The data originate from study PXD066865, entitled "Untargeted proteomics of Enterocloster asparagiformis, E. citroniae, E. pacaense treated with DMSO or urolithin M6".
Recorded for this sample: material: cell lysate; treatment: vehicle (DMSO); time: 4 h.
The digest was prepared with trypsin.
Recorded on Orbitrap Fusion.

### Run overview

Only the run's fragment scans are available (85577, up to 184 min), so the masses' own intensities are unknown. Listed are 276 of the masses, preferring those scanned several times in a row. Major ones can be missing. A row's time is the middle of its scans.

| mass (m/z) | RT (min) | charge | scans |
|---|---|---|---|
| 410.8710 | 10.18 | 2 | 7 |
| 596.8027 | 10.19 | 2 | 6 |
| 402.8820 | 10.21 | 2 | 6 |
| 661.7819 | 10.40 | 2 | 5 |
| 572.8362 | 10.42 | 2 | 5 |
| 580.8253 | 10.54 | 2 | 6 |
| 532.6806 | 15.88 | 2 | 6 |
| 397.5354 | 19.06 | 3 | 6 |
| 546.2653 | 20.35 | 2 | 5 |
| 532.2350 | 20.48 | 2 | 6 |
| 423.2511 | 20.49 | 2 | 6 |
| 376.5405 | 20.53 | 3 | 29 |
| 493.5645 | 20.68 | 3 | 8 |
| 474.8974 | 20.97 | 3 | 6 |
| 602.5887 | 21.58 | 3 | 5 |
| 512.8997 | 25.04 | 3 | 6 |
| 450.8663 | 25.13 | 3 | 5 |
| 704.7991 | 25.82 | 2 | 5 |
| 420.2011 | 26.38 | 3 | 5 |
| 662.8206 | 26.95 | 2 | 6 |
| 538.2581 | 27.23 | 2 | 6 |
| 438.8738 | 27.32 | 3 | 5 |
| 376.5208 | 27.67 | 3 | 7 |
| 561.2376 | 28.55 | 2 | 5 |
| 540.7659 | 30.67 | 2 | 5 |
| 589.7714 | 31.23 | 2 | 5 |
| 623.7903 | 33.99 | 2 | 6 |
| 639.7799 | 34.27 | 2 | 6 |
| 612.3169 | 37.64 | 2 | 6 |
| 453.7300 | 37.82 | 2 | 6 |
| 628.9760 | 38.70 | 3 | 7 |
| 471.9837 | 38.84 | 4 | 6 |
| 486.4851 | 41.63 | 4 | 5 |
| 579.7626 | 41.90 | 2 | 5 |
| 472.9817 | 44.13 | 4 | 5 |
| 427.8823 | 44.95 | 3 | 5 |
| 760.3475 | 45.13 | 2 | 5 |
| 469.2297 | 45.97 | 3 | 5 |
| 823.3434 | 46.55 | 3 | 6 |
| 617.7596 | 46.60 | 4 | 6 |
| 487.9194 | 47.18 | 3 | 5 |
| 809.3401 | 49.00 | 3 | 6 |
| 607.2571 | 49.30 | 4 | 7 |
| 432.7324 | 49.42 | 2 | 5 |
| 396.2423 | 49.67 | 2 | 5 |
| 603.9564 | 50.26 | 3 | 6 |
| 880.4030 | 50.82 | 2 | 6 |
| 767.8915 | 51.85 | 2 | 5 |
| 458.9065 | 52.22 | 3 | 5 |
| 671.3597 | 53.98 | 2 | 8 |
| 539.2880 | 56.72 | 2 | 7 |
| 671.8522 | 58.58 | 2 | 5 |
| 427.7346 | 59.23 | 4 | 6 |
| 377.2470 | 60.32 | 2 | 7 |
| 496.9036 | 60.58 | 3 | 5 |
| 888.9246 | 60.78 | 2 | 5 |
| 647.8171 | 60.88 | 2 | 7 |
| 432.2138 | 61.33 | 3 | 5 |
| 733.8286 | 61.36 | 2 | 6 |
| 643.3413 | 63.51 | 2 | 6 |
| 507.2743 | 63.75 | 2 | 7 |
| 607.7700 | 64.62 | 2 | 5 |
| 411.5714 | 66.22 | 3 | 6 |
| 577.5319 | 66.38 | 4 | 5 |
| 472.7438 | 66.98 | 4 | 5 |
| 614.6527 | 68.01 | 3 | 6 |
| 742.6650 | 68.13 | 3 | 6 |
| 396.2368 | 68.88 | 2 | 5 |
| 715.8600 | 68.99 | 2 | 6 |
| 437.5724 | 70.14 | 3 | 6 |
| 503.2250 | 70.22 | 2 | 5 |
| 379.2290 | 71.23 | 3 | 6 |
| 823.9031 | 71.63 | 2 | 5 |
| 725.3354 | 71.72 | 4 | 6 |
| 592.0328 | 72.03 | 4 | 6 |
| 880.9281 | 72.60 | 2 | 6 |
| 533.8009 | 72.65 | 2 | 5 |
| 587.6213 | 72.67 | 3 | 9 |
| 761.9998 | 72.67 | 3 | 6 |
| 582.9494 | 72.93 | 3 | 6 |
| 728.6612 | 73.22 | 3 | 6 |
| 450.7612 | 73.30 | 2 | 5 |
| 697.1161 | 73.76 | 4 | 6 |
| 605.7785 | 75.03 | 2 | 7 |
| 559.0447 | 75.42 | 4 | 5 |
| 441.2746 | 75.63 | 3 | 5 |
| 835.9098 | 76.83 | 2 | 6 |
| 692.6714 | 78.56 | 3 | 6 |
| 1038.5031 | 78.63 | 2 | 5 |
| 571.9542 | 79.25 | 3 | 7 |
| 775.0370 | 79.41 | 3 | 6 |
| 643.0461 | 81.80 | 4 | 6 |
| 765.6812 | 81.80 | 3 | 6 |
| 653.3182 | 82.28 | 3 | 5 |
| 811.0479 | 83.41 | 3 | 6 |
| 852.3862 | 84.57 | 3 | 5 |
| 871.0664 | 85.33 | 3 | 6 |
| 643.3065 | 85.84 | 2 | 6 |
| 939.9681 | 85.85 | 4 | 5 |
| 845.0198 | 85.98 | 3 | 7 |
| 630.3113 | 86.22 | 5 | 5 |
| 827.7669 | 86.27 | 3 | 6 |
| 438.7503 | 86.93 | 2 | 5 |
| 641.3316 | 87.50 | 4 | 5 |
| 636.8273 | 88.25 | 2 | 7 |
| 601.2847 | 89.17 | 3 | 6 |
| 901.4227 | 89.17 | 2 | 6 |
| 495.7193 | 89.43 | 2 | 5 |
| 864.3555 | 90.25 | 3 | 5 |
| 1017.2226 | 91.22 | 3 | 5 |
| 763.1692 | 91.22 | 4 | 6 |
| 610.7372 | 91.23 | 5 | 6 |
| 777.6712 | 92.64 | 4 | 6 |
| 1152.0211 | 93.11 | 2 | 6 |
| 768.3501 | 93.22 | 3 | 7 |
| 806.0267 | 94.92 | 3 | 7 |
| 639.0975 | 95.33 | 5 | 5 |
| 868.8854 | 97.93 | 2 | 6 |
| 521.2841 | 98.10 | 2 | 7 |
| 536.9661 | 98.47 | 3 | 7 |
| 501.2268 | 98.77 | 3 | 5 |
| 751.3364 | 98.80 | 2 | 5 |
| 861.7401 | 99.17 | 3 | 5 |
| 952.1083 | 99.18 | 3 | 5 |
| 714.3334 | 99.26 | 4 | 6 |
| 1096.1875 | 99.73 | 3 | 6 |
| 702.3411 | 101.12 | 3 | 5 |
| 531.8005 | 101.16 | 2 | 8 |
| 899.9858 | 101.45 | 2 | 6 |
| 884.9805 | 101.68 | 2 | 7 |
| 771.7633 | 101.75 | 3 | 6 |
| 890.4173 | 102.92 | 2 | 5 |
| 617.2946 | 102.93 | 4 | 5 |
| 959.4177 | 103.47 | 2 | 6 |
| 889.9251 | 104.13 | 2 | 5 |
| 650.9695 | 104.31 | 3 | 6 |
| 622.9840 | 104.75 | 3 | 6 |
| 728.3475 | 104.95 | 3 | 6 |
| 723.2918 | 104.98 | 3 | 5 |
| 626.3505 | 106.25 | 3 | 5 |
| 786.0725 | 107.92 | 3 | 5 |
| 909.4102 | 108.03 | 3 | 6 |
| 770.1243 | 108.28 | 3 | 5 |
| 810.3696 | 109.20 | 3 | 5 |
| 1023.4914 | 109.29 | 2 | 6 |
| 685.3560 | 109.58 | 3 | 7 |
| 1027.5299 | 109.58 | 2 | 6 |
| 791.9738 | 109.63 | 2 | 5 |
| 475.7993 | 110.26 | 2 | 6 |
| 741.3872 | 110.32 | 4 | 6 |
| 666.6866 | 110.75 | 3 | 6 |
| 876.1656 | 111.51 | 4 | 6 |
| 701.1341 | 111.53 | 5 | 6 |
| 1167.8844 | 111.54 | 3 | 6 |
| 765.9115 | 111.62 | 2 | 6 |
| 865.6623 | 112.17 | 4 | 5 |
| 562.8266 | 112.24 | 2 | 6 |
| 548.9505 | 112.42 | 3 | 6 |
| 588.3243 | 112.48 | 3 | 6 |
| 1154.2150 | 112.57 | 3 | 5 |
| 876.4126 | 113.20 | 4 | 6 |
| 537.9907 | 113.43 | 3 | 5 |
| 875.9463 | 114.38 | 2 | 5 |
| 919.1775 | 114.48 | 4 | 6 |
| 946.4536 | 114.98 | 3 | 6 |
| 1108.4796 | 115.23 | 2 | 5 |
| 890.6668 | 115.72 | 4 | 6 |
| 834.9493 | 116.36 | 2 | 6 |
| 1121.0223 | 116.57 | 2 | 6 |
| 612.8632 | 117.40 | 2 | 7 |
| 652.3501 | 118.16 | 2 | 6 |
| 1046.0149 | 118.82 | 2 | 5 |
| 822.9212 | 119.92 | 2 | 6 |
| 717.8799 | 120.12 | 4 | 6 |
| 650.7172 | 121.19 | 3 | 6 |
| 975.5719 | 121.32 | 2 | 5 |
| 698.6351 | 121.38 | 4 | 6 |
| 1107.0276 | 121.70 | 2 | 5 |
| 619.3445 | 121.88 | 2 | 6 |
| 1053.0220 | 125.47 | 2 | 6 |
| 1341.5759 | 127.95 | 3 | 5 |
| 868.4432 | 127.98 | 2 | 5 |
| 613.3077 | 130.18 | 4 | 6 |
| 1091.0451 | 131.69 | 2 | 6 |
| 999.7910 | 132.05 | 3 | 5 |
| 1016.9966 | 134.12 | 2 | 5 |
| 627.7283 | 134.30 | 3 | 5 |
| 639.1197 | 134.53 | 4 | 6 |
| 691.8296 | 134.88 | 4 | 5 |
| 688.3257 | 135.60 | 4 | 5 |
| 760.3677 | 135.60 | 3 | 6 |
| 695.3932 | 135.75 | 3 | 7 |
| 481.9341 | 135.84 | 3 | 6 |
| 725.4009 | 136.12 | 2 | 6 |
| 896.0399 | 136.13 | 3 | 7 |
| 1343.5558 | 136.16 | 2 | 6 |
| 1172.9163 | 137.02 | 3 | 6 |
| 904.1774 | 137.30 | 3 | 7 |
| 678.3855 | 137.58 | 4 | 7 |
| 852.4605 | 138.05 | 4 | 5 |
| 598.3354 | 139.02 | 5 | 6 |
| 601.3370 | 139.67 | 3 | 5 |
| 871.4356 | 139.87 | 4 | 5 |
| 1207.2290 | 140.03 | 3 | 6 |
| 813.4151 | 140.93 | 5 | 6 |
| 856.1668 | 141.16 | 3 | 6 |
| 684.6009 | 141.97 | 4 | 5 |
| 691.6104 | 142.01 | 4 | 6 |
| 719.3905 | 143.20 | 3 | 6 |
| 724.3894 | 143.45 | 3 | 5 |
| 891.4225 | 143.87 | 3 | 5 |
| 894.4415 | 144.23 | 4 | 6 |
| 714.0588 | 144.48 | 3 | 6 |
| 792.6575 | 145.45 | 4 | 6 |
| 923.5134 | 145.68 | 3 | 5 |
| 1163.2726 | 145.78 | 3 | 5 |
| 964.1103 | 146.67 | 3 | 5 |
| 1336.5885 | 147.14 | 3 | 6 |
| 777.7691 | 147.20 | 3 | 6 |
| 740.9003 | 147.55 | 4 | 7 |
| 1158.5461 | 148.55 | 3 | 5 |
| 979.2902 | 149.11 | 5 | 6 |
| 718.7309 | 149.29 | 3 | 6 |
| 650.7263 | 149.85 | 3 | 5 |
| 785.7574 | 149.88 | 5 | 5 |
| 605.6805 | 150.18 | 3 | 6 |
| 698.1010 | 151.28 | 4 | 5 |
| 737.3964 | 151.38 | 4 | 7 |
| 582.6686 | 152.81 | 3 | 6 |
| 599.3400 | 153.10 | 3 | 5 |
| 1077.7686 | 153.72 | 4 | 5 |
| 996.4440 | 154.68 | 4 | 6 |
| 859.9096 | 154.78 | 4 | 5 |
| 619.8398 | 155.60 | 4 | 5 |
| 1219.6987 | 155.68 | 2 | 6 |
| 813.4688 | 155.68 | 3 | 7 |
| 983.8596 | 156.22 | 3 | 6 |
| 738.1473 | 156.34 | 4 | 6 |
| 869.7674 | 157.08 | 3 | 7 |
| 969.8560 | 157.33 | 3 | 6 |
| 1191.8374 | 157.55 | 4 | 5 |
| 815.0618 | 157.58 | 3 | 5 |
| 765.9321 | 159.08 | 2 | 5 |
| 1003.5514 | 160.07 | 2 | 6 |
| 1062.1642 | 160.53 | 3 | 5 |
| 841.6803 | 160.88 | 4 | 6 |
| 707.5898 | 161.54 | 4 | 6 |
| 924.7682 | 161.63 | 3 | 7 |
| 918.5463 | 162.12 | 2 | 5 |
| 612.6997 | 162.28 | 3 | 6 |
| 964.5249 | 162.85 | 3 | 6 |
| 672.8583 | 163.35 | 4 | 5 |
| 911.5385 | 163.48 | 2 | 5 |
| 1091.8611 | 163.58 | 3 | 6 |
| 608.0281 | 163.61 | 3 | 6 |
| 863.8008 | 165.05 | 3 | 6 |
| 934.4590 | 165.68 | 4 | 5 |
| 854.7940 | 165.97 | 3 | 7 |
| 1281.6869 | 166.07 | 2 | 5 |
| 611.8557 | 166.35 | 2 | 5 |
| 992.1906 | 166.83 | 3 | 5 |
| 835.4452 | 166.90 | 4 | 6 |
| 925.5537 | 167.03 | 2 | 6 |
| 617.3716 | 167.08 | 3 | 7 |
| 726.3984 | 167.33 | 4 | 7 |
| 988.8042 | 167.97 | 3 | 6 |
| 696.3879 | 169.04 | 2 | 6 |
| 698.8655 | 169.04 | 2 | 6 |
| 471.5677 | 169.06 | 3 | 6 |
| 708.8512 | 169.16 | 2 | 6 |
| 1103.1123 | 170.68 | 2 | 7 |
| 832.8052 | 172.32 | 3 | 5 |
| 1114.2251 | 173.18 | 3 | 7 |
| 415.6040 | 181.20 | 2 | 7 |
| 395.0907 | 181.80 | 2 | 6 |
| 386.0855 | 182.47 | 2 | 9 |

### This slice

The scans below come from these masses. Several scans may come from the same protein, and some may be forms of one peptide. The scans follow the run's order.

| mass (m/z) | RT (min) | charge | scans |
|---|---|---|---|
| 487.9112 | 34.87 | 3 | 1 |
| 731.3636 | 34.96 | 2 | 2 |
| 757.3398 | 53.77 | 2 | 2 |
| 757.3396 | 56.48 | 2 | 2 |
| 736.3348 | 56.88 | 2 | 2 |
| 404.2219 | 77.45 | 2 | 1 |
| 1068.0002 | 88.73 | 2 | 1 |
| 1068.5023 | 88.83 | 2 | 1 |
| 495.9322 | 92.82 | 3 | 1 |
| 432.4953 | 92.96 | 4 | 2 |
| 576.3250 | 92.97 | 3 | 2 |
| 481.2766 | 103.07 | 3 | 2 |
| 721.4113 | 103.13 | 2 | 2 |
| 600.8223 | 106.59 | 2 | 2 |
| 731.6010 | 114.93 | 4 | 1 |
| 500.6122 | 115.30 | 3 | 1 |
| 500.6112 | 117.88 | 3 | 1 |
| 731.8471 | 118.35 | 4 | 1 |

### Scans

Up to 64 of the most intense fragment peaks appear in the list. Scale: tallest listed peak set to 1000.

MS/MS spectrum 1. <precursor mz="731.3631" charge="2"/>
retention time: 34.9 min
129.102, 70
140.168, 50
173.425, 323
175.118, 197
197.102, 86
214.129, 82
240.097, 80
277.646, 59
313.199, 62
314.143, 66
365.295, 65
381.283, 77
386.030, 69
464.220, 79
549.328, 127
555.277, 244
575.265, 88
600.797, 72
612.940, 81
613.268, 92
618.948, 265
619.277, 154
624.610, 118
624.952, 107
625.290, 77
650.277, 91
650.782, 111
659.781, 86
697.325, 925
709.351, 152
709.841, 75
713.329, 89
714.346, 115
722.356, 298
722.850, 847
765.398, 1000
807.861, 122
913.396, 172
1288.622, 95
Assignment: GRVHVTDYSNASR
Certainty: 99%
Source protein: Glycerol kinase (glpK, A0ABV1DC33, Enterocloster hominis)
Peak assignments: 175.118: y1, 697.325: y6, 913.396: y8, 575.265: y10(2+), 214.129: b2, 313.199: b3, 549.328: b5, 765.398: b7, 600.797: b11(2+), 197.102: b2-17, 722.356: precursor-18(2+), 722.850: precursor-17(2+)

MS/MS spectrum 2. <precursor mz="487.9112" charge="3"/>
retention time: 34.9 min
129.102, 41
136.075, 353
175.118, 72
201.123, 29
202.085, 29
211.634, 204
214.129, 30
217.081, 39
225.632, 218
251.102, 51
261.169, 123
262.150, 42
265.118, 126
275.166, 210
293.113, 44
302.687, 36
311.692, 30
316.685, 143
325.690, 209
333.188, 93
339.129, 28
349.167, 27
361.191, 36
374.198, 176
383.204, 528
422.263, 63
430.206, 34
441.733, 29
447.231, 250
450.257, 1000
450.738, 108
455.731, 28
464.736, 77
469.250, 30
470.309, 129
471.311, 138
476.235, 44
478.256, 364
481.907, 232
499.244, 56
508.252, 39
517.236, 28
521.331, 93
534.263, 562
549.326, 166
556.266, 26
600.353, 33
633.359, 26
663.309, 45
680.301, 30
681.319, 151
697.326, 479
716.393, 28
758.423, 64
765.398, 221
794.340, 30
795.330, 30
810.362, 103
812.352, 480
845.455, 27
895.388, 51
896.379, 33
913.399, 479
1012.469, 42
Same neutral mass as scan 1, in a different charge state and at about the same time. The peaks in common include that scan's b2, b5, b7, y1, y6 and y8.
Assignment: GRVHVTDYSNASR
Certainty: 99%
Source protein: Glycerol kinase (glpK, A0ABV1DC33, Enterocloster hominis)
Peak assignments: 175.118: y1, 262.150: y2, 333.188: y3, 447.231: y4, 534.263: y5, 697.326: y6, 349.167: y6(2+), 812.352: y7, 913.399: y8, 1012.469: y9, 214.129: b2, 450.257: b4, 225.632: b4(2+), 549.326: b5, 275.166: b5(2+), 325.690: b6(2+), 765.398: b7, 383.204: b7(2+), 464.736: b8(2+), 508.252: b9(2+), 430.206: y4-17, 517.236: y5-17, 680.301: y6-17, 794.340: y7-18, 795.330: y7-17, 895.388: y8-18, 896.379: y8-17, 316.685: b6-18(2+), 374.198: b7-18(2+), 455.731: b8-18(2+), 499.244: b9-18(2+), 556.266: b10-18(2+), 422.263: a4, 521.331: a5, 481.907: precursor-18(3+), 201.123: int VT, 217.081: int TD, 251.102: int YS, 136.075: immonium Y

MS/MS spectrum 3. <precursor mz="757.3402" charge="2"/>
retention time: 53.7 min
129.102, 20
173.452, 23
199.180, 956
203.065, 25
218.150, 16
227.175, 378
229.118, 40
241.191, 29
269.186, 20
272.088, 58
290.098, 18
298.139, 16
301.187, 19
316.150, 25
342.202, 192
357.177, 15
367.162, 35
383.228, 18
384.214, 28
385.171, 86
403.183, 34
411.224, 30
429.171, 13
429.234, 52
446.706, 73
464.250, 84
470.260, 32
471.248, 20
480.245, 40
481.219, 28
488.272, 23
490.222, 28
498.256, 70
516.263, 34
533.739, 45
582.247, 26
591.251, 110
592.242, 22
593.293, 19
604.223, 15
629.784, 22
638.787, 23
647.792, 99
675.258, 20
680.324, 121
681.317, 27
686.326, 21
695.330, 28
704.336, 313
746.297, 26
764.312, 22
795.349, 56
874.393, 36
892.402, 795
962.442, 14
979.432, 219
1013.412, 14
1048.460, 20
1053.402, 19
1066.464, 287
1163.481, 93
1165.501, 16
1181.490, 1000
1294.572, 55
Assignment: unidentified

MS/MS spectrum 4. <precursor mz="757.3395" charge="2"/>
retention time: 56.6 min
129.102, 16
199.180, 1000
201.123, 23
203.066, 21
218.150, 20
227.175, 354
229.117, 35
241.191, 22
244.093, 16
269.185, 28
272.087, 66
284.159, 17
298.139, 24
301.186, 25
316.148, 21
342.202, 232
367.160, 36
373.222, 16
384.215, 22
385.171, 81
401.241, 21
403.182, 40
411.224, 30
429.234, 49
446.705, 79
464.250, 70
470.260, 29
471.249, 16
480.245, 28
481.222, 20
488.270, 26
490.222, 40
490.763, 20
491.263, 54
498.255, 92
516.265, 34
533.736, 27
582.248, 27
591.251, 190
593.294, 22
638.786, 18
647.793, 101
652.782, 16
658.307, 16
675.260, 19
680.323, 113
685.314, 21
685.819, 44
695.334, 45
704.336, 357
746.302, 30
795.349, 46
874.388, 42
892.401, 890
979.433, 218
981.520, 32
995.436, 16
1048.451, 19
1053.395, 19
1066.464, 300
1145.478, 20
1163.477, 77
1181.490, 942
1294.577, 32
Assignment: no reliable match

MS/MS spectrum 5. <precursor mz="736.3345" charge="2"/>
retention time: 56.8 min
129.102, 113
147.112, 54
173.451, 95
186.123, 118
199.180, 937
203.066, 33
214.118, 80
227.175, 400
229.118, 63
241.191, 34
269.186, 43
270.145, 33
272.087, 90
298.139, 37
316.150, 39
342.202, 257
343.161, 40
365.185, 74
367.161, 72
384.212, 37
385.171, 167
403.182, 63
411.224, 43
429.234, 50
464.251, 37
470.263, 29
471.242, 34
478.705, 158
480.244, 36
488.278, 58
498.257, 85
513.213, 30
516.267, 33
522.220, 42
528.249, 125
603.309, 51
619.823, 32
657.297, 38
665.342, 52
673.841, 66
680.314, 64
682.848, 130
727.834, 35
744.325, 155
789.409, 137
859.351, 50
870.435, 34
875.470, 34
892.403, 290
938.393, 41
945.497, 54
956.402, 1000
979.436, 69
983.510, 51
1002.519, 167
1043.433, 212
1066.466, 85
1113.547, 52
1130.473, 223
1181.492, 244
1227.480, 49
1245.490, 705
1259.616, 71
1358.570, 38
Assignment: LIDSSPDSEYM(+15.99)AK
Certainty: 50%
Also possible: IIDSSPDSEYM(+15.99)AK (50%)
These differ only by I and L, which have the same mass.
Source protein: Glycerol kinase (glpK, A0ABV1DC33, Enterocloster hominis)
Peak assignments for the first candidate: 147.112: y1, 365.185: y3, 528.249: y4, 657.297: y5, 744.325: y6, 859.351: y7, 956.402: y8, 478.705: y8(2+), 1043.433: y9, 522.220: y9(2+), 1130.473: y10, 1245.490: y11, 1358.570: y12, 227.175: b2, 342.202: b3, 429.234: b4, 516.267: b5, 129.102: y1-18, 464.251: y4-64, 892.403: y8-64, 938.393: y8-18, 979.436: y9-64, 513.213: y9-18(2+), 1066.466: y10-64, 1181.492: y11-64, 1227.480: y11-18, 411.224: b4-18, 498.257: b5-18, 199.180: a2, 203.066: int DS, 229.118: int ID, 298.139: int IDS-18, 316.150: int IDS, 403.182: int IDSS

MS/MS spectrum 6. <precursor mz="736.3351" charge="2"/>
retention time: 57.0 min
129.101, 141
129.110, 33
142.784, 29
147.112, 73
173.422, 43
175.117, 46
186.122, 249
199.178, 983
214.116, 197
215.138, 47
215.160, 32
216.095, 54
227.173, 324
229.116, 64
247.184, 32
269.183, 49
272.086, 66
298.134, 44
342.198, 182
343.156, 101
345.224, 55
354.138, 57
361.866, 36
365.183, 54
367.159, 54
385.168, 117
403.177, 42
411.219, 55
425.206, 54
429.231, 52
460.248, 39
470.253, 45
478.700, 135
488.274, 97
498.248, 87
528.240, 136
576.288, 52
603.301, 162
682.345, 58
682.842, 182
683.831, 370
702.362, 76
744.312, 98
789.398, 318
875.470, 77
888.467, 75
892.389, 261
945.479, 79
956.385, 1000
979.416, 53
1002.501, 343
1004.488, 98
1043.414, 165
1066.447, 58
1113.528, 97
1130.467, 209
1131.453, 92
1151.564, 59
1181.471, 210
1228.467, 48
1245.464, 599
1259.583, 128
Assignment: LIDSSPDSEYM(+15.99)AK
Certainty: 50%
Also possible: IIDSSPDSEYM(+15.99)AK (50%)
These differ only by I and L, which have the same mass.
Source protein: Glycerol kinase (glpK, A0ABV1DC33, Enterocloster hominis)
Peak assignments for the first candidate: 147.112: y1, 365.183: y3, 528.240: y4, 744.312: y6, 956.385: y8, 478.700: y8(2+), 1043.414: y9, 1130.467: y10, 1245.464: y11, 227.173: b2, 342.198: b3, 429.231: b4, 129.101: y1-18, 892.389: y8-64, 1228.467: y11-17, 411.219: b4-18, 498.248: b5-18, 199.178: a2, 403.177: int IDSS

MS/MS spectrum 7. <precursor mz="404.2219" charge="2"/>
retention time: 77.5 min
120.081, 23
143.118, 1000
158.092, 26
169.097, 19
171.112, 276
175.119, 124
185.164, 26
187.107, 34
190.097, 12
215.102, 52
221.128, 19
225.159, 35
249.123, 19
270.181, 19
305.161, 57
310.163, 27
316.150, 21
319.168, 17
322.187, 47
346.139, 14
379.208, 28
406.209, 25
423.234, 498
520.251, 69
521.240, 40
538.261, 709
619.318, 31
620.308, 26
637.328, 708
Assignment: GLVDTFR
Certainty: 99%
Source protein: Glycerol kinase (glpK, A0ABV1DC33, Enterocloster hominis)
Peak assignments: 175.119: y1, 322.187: y2, 423.234: y3, 538.261: y4, 637.328: y5, 319.168: y5(2+), 171.112: b2, 270.181: b3, 158.092: y1-17, 305.161: y2-17, 406.209: y3-17, 520.251: y4-18, 521.240: y4-17, 619.318: y5-18, 620.308: y5-17, 310.163: y5-18(2+), 143.118: a2, 187.107: int VD-28, 215.102: int VD, 221.128: int TF-28, 249.123: int TF, 316.150: int VDT, 120.081: immonium F

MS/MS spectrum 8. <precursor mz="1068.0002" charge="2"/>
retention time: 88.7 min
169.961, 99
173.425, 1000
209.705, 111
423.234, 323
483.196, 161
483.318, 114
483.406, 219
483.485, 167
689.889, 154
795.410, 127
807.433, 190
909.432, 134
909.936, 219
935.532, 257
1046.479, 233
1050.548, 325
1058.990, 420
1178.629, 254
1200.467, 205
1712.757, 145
Assignment: TSEYC[+58.0055]DSLKDKGLVDTFR
Certainty: 90%
Source protein: Glycerol kinase (glpK, A0ABV1DC33, Enterocloster hominis)
Peak assignments: 423.234: y3, 807.433: y7, 935.532: y8, 1050.548: y9, 689.889: y12(2+), 909.432: y15(2+), 1200.467: b10, 1712.757: b15, 1058.990: precursor-18(2+), 909.936: y15(2+) 13C

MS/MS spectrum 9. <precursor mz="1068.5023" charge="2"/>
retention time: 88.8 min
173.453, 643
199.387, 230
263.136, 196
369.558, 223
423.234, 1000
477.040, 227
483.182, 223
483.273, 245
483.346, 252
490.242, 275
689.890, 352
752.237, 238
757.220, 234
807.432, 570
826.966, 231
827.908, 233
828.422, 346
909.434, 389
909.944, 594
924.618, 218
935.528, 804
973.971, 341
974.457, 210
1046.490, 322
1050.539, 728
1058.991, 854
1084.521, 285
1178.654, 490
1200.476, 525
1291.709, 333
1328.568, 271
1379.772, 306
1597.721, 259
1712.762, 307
Assignment: TSEYC[+58.0055]DSLKDKGLVDTFR as its M+1 isotope
Certainty: 90%
Source protein: Glycerol kinase (glpK, A0ABV1DC33, Enterocloster hominis)
Peak assignments: 423.234: y3, 807.432: y7, 935.528: y8, 1050.539: y9, 1178.654: y10, 689.890: y12(2+), 827.908: y14(2+), 909.434: y15(2+), 973.971: y16(2+), 757.220: b6, 1200.476: b10, 1328.568: b11, 1597.721: b14, 1712.762: b15, 1058.991: precursor-18(2+), 909.944: y15(2+) 13C

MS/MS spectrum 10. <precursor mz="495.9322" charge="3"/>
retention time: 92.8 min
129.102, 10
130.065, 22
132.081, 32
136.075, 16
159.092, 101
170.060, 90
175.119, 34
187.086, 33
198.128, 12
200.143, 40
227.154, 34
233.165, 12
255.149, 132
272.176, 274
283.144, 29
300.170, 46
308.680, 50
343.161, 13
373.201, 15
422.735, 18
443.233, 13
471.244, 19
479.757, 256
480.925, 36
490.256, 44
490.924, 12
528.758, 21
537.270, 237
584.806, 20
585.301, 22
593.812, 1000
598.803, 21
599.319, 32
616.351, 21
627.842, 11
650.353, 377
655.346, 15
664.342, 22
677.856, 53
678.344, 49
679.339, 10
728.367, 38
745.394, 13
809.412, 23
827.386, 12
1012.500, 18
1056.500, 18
Assignment: WILDNVEGVRER
Certainty: 99%
Source protein: Glycerol kinase (glpK, A0ABV1DC33, Enterocloster hominis)
Peak assignments: 175.119: y1, 616.351: y5, 308.680: y5(2+), 745.394: y6, 373.201: y6(2+), 422.735: y7(2+), 479.757: y8(2+), 537.270: y9(2+), 593.812: y10(2+), 650.353: y11(2+), 300.170: b2, 443.233: y3-17, 728.367: y6-17, 471.244: y8-17(2+), 1056.500: y9-17, 528.758: y9-17(2+), 584.806: y10-18(2+), 585.301: y10-17(2+), 272.176: a2, 490.256: precursor-17(3+), 343.161: int LDN, 159.092: immonium W

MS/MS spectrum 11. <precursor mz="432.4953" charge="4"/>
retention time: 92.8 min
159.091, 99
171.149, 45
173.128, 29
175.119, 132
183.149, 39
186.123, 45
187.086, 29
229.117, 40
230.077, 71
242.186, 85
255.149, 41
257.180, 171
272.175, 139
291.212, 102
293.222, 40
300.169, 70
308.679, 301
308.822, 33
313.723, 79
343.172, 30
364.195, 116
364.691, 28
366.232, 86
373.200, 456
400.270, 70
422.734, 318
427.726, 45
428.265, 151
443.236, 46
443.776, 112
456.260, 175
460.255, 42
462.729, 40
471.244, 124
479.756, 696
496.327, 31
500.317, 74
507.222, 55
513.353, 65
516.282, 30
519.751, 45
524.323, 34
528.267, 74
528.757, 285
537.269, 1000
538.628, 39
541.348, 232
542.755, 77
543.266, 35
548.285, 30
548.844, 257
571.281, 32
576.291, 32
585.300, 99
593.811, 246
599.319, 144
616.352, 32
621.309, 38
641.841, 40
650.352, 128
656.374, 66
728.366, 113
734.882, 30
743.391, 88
Compared with scan 10, the neutral mass is about 241.18 Da heavier. Shared peaks include that scan's y5, y5(2+), y6(2+), y7(2+), y8(2+), y9(2+), y10(2+) and y11(2+). Moved by the same mass: that scan's b2 to 541.348 (b4 here).
Assignment: LKWILDNVEGVRER
Certainty: 99%
Source protein: Glycerol kinase (glpK, A0ABV1DC33, Enterocloster hominis)
Peak assignments: 175.119: y1, 616.352: y5, 308.679: y5(2+), 373.200: y6(2+), 422.734: y7(2+), 479.756: y8(2+), 537.269: y9(2+), 593.811: y10(2+), 650.352: y11(2+), 743.391: y12(2+), 538.628: y13(3+), 242.186: b2, 428.265: b3, 541.348: b4, 443.236: y3-17, 599.319: y5-17, 300.169: y5-17(2+), 728.366: y6-17, 364.195: y6-18(2+), 364.691: y6-17(2+), 471.244: y8-17(2+), 528.267: y9-18(2+), 528.757: y9-17(2+), 585.300: y10-17(2+), 641.841: y11-17(2+), 734.882: y12-17(2+), 524.323: b4-17, 400.270: a3, 513.353: a4, 229.117: int LD, 230.077: int DN, 159.091: immonium W

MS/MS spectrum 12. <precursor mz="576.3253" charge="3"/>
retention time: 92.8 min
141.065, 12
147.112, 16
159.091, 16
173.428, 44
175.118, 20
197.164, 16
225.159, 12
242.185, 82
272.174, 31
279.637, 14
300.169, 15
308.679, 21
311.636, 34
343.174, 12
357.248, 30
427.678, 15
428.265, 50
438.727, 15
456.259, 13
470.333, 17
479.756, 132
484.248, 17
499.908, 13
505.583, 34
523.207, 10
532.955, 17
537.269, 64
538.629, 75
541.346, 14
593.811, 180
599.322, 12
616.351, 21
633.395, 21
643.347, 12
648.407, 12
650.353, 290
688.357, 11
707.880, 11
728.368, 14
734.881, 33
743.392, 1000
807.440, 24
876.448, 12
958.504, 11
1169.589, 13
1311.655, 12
The same neutral mass as scan 11, in a different charge state and at about the same time. Recurring here: that scan's y5, y5(2+), y8(2+), y9(2+), y10(2+), y11(2+), y12(2+) and y13(3+).
Assignment: LKWILDNVEGVRER
Certainty: 99%
Source protein: Glycerol kinase (glpK, A0ABV1DC33, Enterocloster hominis)
Peak assignments: 175.118: y1, 616.351: y5, 308.679: y5(2+), 958.504: y8, 479.756: y8(2+), 537.269: y9(2+), 593.811: y10(2+), 650.353: y11(2+), 743.392: y12(2+), 807.440: y13(2+), 538.629: y13(3+), 242.185: b2, 428.265: b3, 541.346: b4, 599.322: y5-17, 300.169: y5-17(2+), 728.368: y6-17, 1169.589: y10-17, 734.881: y12-17(2+), 225.159: b2-17, 159.091: immonium W

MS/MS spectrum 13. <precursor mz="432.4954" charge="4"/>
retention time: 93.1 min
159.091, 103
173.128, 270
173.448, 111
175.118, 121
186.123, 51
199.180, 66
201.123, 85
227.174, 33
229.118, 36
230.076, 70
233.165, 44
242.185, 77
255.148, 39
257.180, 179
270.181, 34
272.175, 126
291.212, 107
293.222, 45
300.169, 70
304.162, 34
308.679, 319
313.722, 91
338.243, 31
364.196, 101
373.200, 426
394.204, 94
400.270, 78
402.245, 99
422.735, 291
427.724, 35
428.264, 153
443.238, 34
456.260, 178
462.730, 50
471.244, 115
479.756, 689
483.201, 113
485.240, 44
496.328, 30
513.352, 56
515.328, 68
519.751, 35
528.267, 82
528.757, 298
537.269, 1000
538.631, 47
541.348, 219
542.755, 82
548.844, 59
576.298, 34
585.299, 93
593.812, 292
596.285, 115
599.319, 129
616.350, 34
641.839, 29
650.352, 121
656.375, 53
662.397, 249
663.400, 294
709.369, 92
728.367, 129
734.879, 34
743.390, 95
Same precursor as scan 11 and at about the same time. Recurring here: that scan's y6(2+), y7(2+), y8(2+), y9(2+), y10(2+), y11(2+), y12(2+) and y13(3+).
Assignment: LKWILDNVEGVRER
Certainty: 99%
Source protein: Glycerol kinase (glpK, A0ABV1DC33, Enterocloster hominis)
Peak assignments: 175.118: y1, 304.162: y2, 616.350: y5, 308.679: y5(2+), 373.200: y6(2+), 422.735: y7(2+), 479.756: y8(2+), 537.269: y9(2+), 593.812: y10(2+), 650.352: y11(2+), 743.390: y12(2+), 538.631: y13(3+), 242.185: b2, 428.264: b3, 541.348: b4, 443.238: y3-17, 599.319: y5-17, 300.169: y5-17(2+), 728.367: y6-17, 364.196: y6-18(2+), 471.244: y8-17(2+), 528.267: y9-18(2+), 528.757: y9-17(2+), 585.299: y10-17(2+), 641.839: y11-17(2+), 734.879: y12-17(2+), 400.270: a3, 513.352: a4, 199.180: int IL-28, 201.123: int LD-28, 227.174: int IL, 229.118: int LD, 230.076: int DN, 159.091: immonium W

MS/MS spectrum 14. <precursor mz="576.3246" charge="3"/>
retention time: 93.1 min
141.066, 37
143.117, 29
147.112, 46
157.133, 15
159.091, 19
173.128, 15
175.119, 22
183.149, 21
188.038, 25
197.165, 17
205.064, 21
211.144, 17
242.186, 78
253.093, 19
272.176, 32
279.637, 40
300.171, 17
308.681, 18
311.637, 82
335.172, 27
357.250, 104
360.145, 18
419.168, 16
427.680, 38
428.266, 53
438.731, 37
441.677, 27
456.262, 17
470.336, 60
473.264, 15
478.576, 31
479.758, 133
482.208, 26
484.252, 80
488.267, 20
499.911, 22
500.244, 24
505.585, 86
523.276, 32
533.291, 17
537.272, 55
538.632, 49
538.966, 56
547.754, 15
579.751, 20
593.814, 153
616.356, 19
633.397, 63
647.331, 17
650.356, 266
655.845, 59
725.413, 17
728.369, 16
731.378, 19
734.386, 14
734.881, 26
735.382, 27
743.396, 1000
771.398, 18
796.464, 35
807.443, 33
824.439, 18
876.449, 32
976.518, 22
The same neutral mass as scan 11, in a different charge state and at about the same time. Recurring here: that scan's y5, y5(2+), y8(2+), y9(2+), y10(2+), y11(2+), y12(2+) and y13(3+).
Assignment: LKWILDNVEGVRER
Certainty: 99%
Source protein: Glycerol kinase (glpK, A0ABV1DC33, Enterocloster hominis)
Peak assignments: 175.119: y1, 616.356: y5, 308.681: y5(2+), 479.758: y8(2+), 537.272: y9(2+), 593.814: y10(2+), 650.356: y11(2+), 743.396: y12(2+), 807.443: y13(2+), 538.632: y13(3+), 242.186: b2, 428.266: b3, 728.369: y6-17, 734.386: y12-18(2+), 734.881: y12-17(2+), 272.176: int WI-28, 300.171: int WI, 159.091: immonium W, 538.966: y13(3+) 13C, 735.382: y12-17(2+) 13C

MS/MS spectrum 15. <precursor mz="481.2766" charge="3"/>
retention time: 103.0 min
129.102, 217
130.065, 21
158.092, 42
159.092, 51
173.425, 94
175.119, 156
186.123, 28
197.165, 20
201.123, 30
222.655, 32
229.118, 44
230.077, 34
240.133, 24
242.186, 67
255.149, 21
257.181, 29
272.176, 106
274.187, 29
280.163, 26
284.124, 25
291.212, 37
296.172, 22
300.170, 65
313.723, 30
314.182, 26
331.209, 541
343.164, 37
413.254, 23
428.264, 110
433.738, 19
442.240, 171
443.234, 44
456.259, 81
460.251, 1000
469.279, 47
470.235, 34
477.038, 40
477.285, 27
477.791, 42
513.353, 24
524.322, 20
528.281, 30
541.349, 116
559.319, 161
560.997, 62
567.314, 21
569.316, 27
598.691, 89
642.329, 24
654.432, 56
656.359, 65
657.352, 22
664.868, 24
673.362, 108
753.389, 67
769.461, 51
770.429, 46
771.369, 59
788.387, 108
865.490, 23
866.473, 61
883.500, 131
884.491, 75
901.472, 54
Against scan 14, the neutral mass is about 285.14 Da lighter. The peaks in common include that scan's b2, b3 and y1. Shifted by that mass, divided by the ion's charge: scan 14's y5 to 331.209 (y3 here), y13(2+) to 664.868 (y11(2+) here).
Assignment: LKWILDNVEGVR
Certainty: 99%
Source protein: Glycerol kinase (glpK, A0ABV1DC33, Enterocloster hominis)
Peak assignments: 175.119: y1, 274.187: y2, 331.209: y3, 460.251: y4, 559.319: y5, 280.163: y5(2+), 673.362: y6, 788.387: y7, 901.472: y8, 664.868: y11(2+), 242.186: b2, 428.264: b3, 541.349: b4, 654.432: b5, 769.461: b6, 883.500: b7, 158.092: y1-17, 314.182: y3-17, 442.240: y4-18, 771.369: y7-17, 656.359: y11-17(2+), 524.322: b4-17, 865.490: b7-18, 866.473: b7-17, 433.738: b7-17(2+), 513.353: a4, 201.123: int LD-28, 229.118: int LD, 230.077: int DN, 272.176: int WI-28, 300.170: int WI, 413.254: int WIL, 528.281: int WILD, 159.092: immonium W

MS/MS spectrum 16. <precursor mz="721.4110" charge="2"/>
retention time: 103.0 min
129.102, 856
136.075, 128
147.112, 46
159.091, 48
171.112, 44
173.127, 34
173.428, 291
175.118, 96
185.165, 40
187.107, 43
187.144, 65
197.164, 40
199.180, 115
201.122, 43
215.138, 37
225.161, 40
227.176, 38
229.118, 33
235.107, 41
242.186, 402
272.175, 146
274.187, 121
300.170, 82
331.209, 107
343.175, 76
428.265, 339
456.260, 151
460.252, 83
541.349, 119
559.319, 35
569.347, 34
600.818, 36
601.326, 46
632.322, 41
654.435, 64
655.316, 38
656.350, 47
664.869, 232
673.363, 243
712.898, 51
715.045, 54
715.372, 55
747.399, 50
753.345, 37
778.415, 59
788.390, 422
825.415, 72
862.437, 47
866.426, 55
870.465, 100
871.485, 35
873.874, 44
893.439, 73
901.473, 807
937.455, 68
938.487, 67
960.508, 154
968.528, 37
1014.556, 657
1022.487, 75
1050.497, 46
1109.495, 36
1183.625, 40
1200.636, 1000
The same neutral mass as scan 15, in a different charge state and at about the same time. Shared peaks include scan 15's y2, y3, y4, y5, y6, y7, y8 and y11(2+).
Assignment: LKWILDNVEGVR
Certainty: 99%
Source protein: Glycerol kinase (glpK, A0ABV1DC33, Enterocloster hominis)
Peak assignments: 175.118: y1, 274.187: y2, 331.209: y3, 460.252: y4, 559.319: y5, 673.363: y6, 788.390: y7, 901.473: y8, 1014.556: y9, 1200.636: y10, 600.818: y10(2+), 664.869: y11(2+), 242.186: b2, 428.265: b3, 541.349: b4, 654.435: b5, 656.350: y11-17(2+), 225.161: b2-17, 712.898: precursor-17(2+), 199.180: int IL-28, 201.122: int LD-28, 227.176: int IL, 229.118: int LD, 272.175: int WI-28, 300.170: int WI, 159.091: immonium W

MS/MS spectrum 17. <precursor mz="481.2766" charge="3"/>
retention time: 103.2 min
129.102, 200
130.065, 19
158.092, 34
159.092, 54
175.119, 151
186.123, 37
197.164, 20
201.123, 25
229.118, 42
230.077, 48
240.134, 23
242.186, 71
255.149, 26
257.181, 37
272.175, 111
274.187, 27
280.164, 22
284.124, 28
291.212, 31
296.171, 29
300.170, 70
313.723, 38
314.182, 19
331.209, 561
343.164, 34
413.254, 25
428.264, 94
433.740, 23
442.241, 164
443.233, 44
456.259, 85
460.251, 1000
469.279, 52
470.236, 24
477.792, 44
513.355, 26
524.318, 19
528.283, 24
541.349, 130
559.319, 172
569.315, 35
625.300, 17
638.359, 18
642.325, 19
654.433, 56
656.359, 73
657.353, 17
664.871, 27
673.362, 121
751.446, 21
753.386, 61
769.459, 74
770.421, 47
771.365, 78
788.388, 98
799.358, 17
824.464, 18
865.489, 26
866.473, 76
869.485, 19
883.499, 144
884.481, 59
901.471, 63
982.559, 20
Same precursor as scan 15 and at about the same time. The peaks in common include that scan's y3, y4, y5, y5(2+), y6, y7, y8 and y11(2+).
Assignment: LKWILDNVEGVR
Certainty: 99%
Source protein: Glycerol kinase (glpK, A0ABV1DC33, Enterocloster hominis)
Peak assignments: 175.119: y1, 274.187: y2, 331.209: y3, 460.251: y4, 559.319: y5, 280.164: y5(2+), 673.362: y6, 788.388: y7, 901.471: y8, 664.871: y11(2+), 242.186: b2, 428.264: b3, 541.349: b4, 654.433: b5, 769.459: b6, 883.499: b7, 158.092: y1-17, 314.182: y3-17, 442.241: y4-18, 771.365: y7-17, 656.359: y11-17(2+), 524.318: b4-17, 751.446: b6-18, 865.489: b7-18, 866.473: b7-17, 433.740: b7-17(2+), 513.355: a4, 201.123: int LD-28, 229.118: int LD, 230.077: int DN, 272.175: int WI-28, 300.170: int WI, 413.254: int WIL, 528.283: int WILD, 159.092: immonium W

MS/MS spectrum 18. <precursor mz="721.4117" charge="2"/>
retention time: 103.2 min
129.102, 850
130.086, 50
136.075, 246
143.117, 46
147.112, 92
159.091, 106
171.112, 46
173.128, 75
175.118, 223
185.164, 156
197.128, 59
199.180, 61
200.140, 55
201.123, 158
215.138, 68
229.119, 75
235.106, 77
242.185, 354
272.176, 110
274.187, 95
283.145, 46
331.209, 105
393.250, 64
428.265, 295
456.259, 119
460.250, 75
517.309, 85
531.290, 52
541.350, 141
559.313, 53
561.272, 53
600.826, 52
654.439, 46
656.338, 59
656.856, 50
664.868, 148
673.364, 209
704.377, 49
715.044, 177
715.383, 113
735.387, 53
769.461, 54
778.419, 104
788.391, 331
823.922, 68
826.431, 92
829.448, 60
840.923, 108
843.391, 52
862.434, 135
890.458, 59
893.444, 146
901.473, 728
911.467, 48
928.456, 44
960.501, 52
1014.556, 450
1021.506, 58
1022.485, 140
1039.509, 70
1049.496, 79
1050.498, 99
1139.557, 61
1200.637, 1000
Same neutral mass as scan 15, in a different charge state and at about the same time. The peaks in common include scan 15's y2, y3, y4, y5, y6, y7, y8 and y11(2+).
Assignment: LKWILDNVEGVR
Certainty: 99%
Source protein: Glycerol kinase (glpK, A0ABV1DC33, Enterocloster hominis)
Peak assignments: 175.118: y1, 274.187: y2, 331.209: y3, 460.250: y4, 559.313: y5, 673.364: y6, 788.391: y7, 901.473: y8, 1014.556: y9, 1200.637: y10, 600.826: y10(2+), 664.868: y11(2+), 242.185: b2, 428.265: b3, 541.350: b4, 654.439: b5, 769.461: b6, 656.338: y6-17, 201.123: int LD-28, 229.119: int LD, 159.091: immonium W

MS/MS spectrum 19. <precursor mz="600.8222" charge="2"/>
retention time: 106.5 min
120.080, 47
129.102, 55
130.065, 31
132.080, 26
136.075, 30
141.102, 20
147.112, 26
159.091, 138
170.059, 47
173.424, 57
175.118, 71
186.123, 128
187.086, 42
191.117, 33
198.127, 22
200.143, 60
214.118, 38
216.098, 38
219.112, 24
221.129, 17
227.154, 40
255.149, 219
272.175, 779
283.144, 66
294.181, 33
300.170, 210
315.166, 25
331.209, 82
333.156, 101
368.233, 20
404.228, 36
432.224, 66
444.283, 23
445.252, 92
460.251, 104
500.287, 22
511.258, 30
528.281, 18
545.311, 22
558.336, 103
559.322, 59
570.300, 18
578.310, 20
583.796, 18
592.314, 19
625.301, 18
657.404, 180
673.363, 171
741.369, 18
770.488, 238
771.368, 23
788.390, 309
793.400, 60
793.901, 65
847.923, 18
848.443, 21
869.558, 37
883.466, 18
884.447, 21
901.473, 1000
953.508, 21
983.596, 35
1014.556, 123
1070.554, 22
Compared with scan 16, the neutral mass is about 241.18 Da lighter. Shared peaks include that scan's y1, y3, y4, y5, y6, y7, y8 and y9. Moved by the same mass: that scan's b4 to 300.170 (b2 here).
Assignment: WILDNVEGVR
Certainty: 99%
Source protein: Glycerol kinase (glpK, A0ABV1DC33, Enterocloster hominis)
Peak assignments: 175.118: y1, 331.209: y3, 460.251: y4, 559.322: y5, 673.363: y6, 788.390: y7, 901.473: y8, 1014.556: y9, 300.170: b2, 528.281: b4, 771.368: y7-17, 883.466: y8-18, 884.447: y8-17, 625.301: b5-17, 272.175: a2, 500.287: a4, 592.314: precursor-17(2+), 186.123: int NV-28, 214.118: int NV, 159.091: immonium W

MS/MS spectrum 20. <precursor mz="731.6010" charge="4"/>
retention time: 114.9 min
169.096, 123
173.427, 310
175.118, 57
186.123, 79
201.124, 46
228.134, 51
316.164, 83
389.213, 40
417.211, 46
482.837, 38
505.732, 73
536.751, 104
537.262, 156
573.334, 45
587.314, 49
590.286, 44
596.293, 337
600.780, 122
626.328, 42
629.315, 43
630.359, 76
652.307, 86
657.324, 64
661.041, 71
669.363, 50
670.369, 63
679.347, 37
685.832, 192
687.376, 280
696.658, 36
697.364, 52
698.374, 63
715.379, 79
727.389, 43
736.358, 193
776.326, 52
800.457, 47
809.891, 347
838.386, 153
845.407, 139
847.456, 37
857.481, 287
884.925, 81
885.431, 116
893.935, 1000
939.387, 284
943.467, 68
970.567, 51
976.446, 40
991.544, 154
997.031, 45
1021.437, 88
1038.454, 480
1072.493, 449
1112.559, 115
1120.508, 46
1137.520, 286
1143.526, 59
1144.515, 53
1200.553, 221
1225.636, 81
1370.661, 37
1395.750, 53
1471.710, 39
Assignment: VKDTNGC[+58.0055]YVVPAFTGLGAPHWDQYAR
Certainty: 90%
Source protein: Glycerol kinase (glpK, A0ABV1DC33, Enterocloster hominis)
Peak assignments: 175.118: y1, 652.307: y5, 838.386: y6, 1072.493: y8, 536.751: y8(2+), 1143.526: y9, 1200.553: y10, 600.780: y10(2+), 657.324: y11(2+), 1370.661: y12, 685.832: y12(2+), 1471.710: y13, 736.358: y13(2+), 809.891: y14(2+), 845.407: y15(2+), 893.935: y16(2+), 596.293: y16(3+), 943.467: y17(2+), 629.315: y17(3+), 776.326: b7, 939.387: b8, 1038.454: b9, 1137.520: b10, 884.925: y16-18(2+), 885.431: y16-17(2+), 1021.437: b9-17, 1120.508: b10-17, 169.096: int PA, 228.134: int GLG, 316.164: int PAF, 417.211: int PAFT, 587.314: int PAFTGL
Likely also present: NVNLDIKEGEILGIGGLAGQGK (3+, m/z 732.41): 389.213: y4, 573.334: y6, 630.359: y7, 687.376: y8, 800.457: y9, 857.481: y10, 970.567: y11, 1112.559: b10, 1225.636: b11, 1395.750: b13

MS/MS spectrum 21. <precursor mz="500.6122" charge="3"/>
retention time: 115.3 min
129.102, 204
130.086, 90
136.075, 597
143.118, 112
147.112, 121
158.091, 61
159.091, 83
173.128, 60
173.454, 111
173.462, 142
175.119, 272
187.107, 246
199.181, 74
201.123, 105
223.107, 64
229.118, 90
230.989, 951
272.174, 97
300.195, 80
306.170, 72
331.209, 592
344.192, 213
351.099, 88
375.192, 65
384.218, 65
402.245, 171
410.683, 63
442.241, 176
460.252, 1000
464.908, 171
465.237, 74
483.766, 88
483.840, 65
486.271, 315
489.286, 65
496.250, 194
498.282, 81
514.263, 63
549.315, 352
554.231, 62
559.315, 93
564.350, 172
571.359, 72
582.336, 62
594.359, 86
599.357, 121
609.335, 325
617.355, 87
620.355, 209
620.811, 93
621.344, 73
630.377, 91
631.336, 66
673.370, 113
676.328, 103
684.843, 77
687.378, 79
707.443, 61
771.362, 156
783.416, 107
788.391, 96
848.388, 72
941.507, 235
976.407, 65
Against scan 18, the neutral mass is about 58.01 Da heavier. Recurring here: that scan's y1, y3, y4, y5, y6 and y7. Shifted by that mass: that scan's b2 to 300.195, b3 to 486.271, b4 to 599.357.
Assignment: LK(+58.01)WILDNVEGVR
Certainty: 75%
Source protein: Glycerol kinase (glpK, A0ABV1DC33, Enterocloster hominis), if the peptide is right
Peak assignments: 175.119: y1, 331.209: y3, 460.252: y4, 559.315: y5, 673.370: y6, 788.391: y7, 300.195: b2, 486.271: b3, 599.357: b4, 941.507: b7, 158.091: y1-17, 442.241: y4-18, 771.362: y7-17, 582.336: b4-17, 571.359: a4, 159.091: immonium W

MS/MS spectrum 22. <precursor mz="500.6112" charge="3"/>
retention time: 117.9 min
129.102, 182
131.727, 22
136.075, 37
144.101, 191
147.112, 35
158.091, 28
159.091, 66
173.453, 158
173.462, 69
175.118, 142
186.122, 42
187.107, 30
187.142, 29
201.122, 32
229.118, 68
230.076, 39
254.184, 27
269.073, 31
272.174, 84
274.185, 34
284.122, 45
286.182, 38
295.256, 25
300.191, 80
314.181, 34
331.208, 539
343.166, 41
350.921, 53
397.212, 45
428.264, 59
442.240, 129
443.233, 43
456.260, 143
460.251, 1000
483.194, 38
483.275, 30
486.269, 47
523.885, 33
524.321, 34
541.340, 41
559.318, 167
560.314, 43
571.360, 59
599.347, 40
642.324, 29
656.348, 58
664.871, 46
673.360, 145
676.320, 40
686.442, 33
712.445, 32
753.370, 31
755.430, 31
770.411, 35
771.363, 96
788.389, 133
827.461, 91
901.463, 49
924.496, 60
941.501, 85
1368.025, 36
Compared with scan 18, the neutral mass is about 58.00 Da heavier. The peaks in common include scan 18's y1, y2, y3, y4, y5, y6, y7 and y8. Moved by the same mass: scan 18's b2 to 300.191, b3 to 486.269, b4 to 599.347, b5 to 712.445, b6 to 827.461.
Assignment: LK(+58.01)WILDNVEGVR
Certainty: 65%
Source protein: Glycerol kinase (glpK, A0ABV1DC33, Enterocloster hominis), if the peptide is right
Peak assignments: 175.118: y1, 274.185: y2, 331.208: y3, 460.251: y4, 559.318: y5, 673.360: y6, 788.389: y7, 901.463: y8, 300.191: b2, 486.269: b3, 599.347: b4, 712.445: b5, 827.461: b6, 941.501: b7, 158.091: y1-17, 314.181: y3-17, 442.240: y4-18, 771.363: y7-17, 571.360: a4, 201.122: int LD-28, 229.118: int LD, 230.076: int DN, 159.091: immonium W

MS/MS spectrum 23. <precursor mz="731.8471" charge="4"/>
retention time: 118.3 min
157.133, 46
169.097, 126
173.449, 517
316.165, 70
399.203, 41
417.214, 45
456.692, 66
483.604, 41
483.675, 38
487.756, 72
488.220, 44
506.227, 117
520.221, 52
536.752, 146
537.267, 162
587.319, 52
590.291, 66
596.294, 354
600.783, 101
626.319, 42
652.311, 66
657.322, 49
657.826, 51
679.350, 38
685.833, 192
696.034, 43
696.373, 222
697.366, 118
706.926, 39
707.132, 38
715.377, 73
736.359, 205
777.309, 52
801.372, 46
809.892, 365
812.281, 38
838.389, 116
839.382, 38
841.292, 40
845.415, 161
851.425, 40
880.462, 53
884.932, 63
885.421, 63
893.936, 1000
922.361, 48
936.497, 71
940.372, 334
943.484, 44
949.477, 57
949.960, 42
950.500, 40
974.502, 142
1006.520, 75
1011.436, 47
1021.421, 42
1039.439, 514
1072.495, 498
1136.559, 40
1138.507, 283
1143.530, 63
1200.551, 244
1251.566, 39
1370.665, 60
Compared with scan 20, the neutral mass is about 0.98 Da heavier. Shared peaks include that scan's y12, y12(2+), y13(2+), y14(2+), y15(2+), y16(2+), y16(3+) and y17(2+). Moved by the same mass: scan 20's b7 to 777.309, b8 to 940.372, b9 to 1039.439, b10 to 1138.507.
Assignment: VKDTN[+0.9840]GC[+58.0055]YVVPAFTGLGAPHWDQYAR
Certainty: 85%
Source protein: Glycerol kinase (glpK, A0ABV1DC33, Enterocloster hominis)
Peak assignments: 652.311: y5, 838.389: y6, 488.220: y7(2+), 1072.495: y8, 536.752: y8(2+), 1143.530: y9, 1200.551: y10, 600.783: y10(2+), 657.322: y11(2+), 1370.665: y12, 685.833: y12(2+), 736.359: y13(2+), 809.892: y14(2+), 845.415: y15(2+), 893.936: y16(2+), 596.294: y16(3+), 943.484: y17(2+), 777.309: b7, 940.372: b8, 1039.439: b9, 520.221: b9(2+), 1138.507: b10, 839.382: b23(3+), 801.372: y14-17(2+), 884.932: y16-18(2+), 885.421: y16-17(2+), 922.361: b8-18, 1021.421: b9-18, 169.097: int PA, 316.165: int PAF, 417.214: int PAFT, 587.319: int PAFTGL, 657.826: y11(2+) 13C

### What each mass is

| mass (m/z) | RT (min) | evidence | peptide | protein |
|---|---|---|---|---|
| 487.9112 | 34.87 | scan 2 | GRVHVTDYSNASR | glpK |
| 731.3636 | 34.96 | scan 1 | GRVHVTDYSNASR | glpK |
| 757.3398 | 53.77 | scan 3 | unlabelled | - |
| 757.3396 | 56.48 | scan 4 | unlabelled | - |
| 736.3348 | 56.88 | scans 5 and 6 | LIDSSPDSEYM(+15.99)AK (I or L uncertain) | glpK |
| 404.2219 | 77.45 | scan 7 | GLVDTFR | glpK |
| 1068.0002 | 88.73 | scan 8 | TSEYC[+58.0055]DSLKDKGLVDTFR | glpK |
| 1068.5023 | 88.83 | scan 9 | TSEYC[+58.0055]DSLKDKGLVDTFR as its M+1 isotope | glpK |
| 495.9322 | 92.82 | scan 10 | WILDNVEGVRER | glpK |
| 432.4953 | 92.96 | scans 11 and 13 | LKWILDNVEGVRER | glpK |
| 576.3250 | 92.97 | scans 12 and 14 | LKWILDNVEGVRER | glpK |
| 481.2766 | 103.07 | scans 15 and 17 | LKWILDNVEGVR | glpK |
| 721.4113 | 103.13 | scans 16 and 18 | LKWILDNVEGVR | glpK |
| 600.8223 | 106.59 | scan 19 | WILDNVEGVR | glpK |
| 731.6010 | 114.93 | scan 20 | VKDTNGC[+58.0055]YVVPAFTGLGAPHWDQYAR | glpK |
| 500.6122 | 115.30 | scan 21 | LK(+58.01)WILDNVEGVR (uncertain) | glpK, if the peptide is right |
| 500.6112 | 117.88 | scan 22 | LK(+58.01)WILDNVEGVR (uncertain) | glpK, if the peptide is right |
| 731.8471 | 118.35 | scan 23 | VKDTN[+0.9840]GC[+58.0055]YVVPAFTGLGAPHWDQYAR | glpK |

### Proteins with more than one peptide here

- Scans 1, 2, 5, 6, 7, 8, 9, 10, 11, 12, 13, 14, 15, 16, 17, 18, 19, 20 and 23: 9 peptides of Glycerol kinase (glpK, A0ABV1DC33, Enterocloster hominis). These scans cover residues 107-124, 140-153, 175-187, 320-332 and 334-359 of its 498 residues. Scans 21 and 22 may belong here too.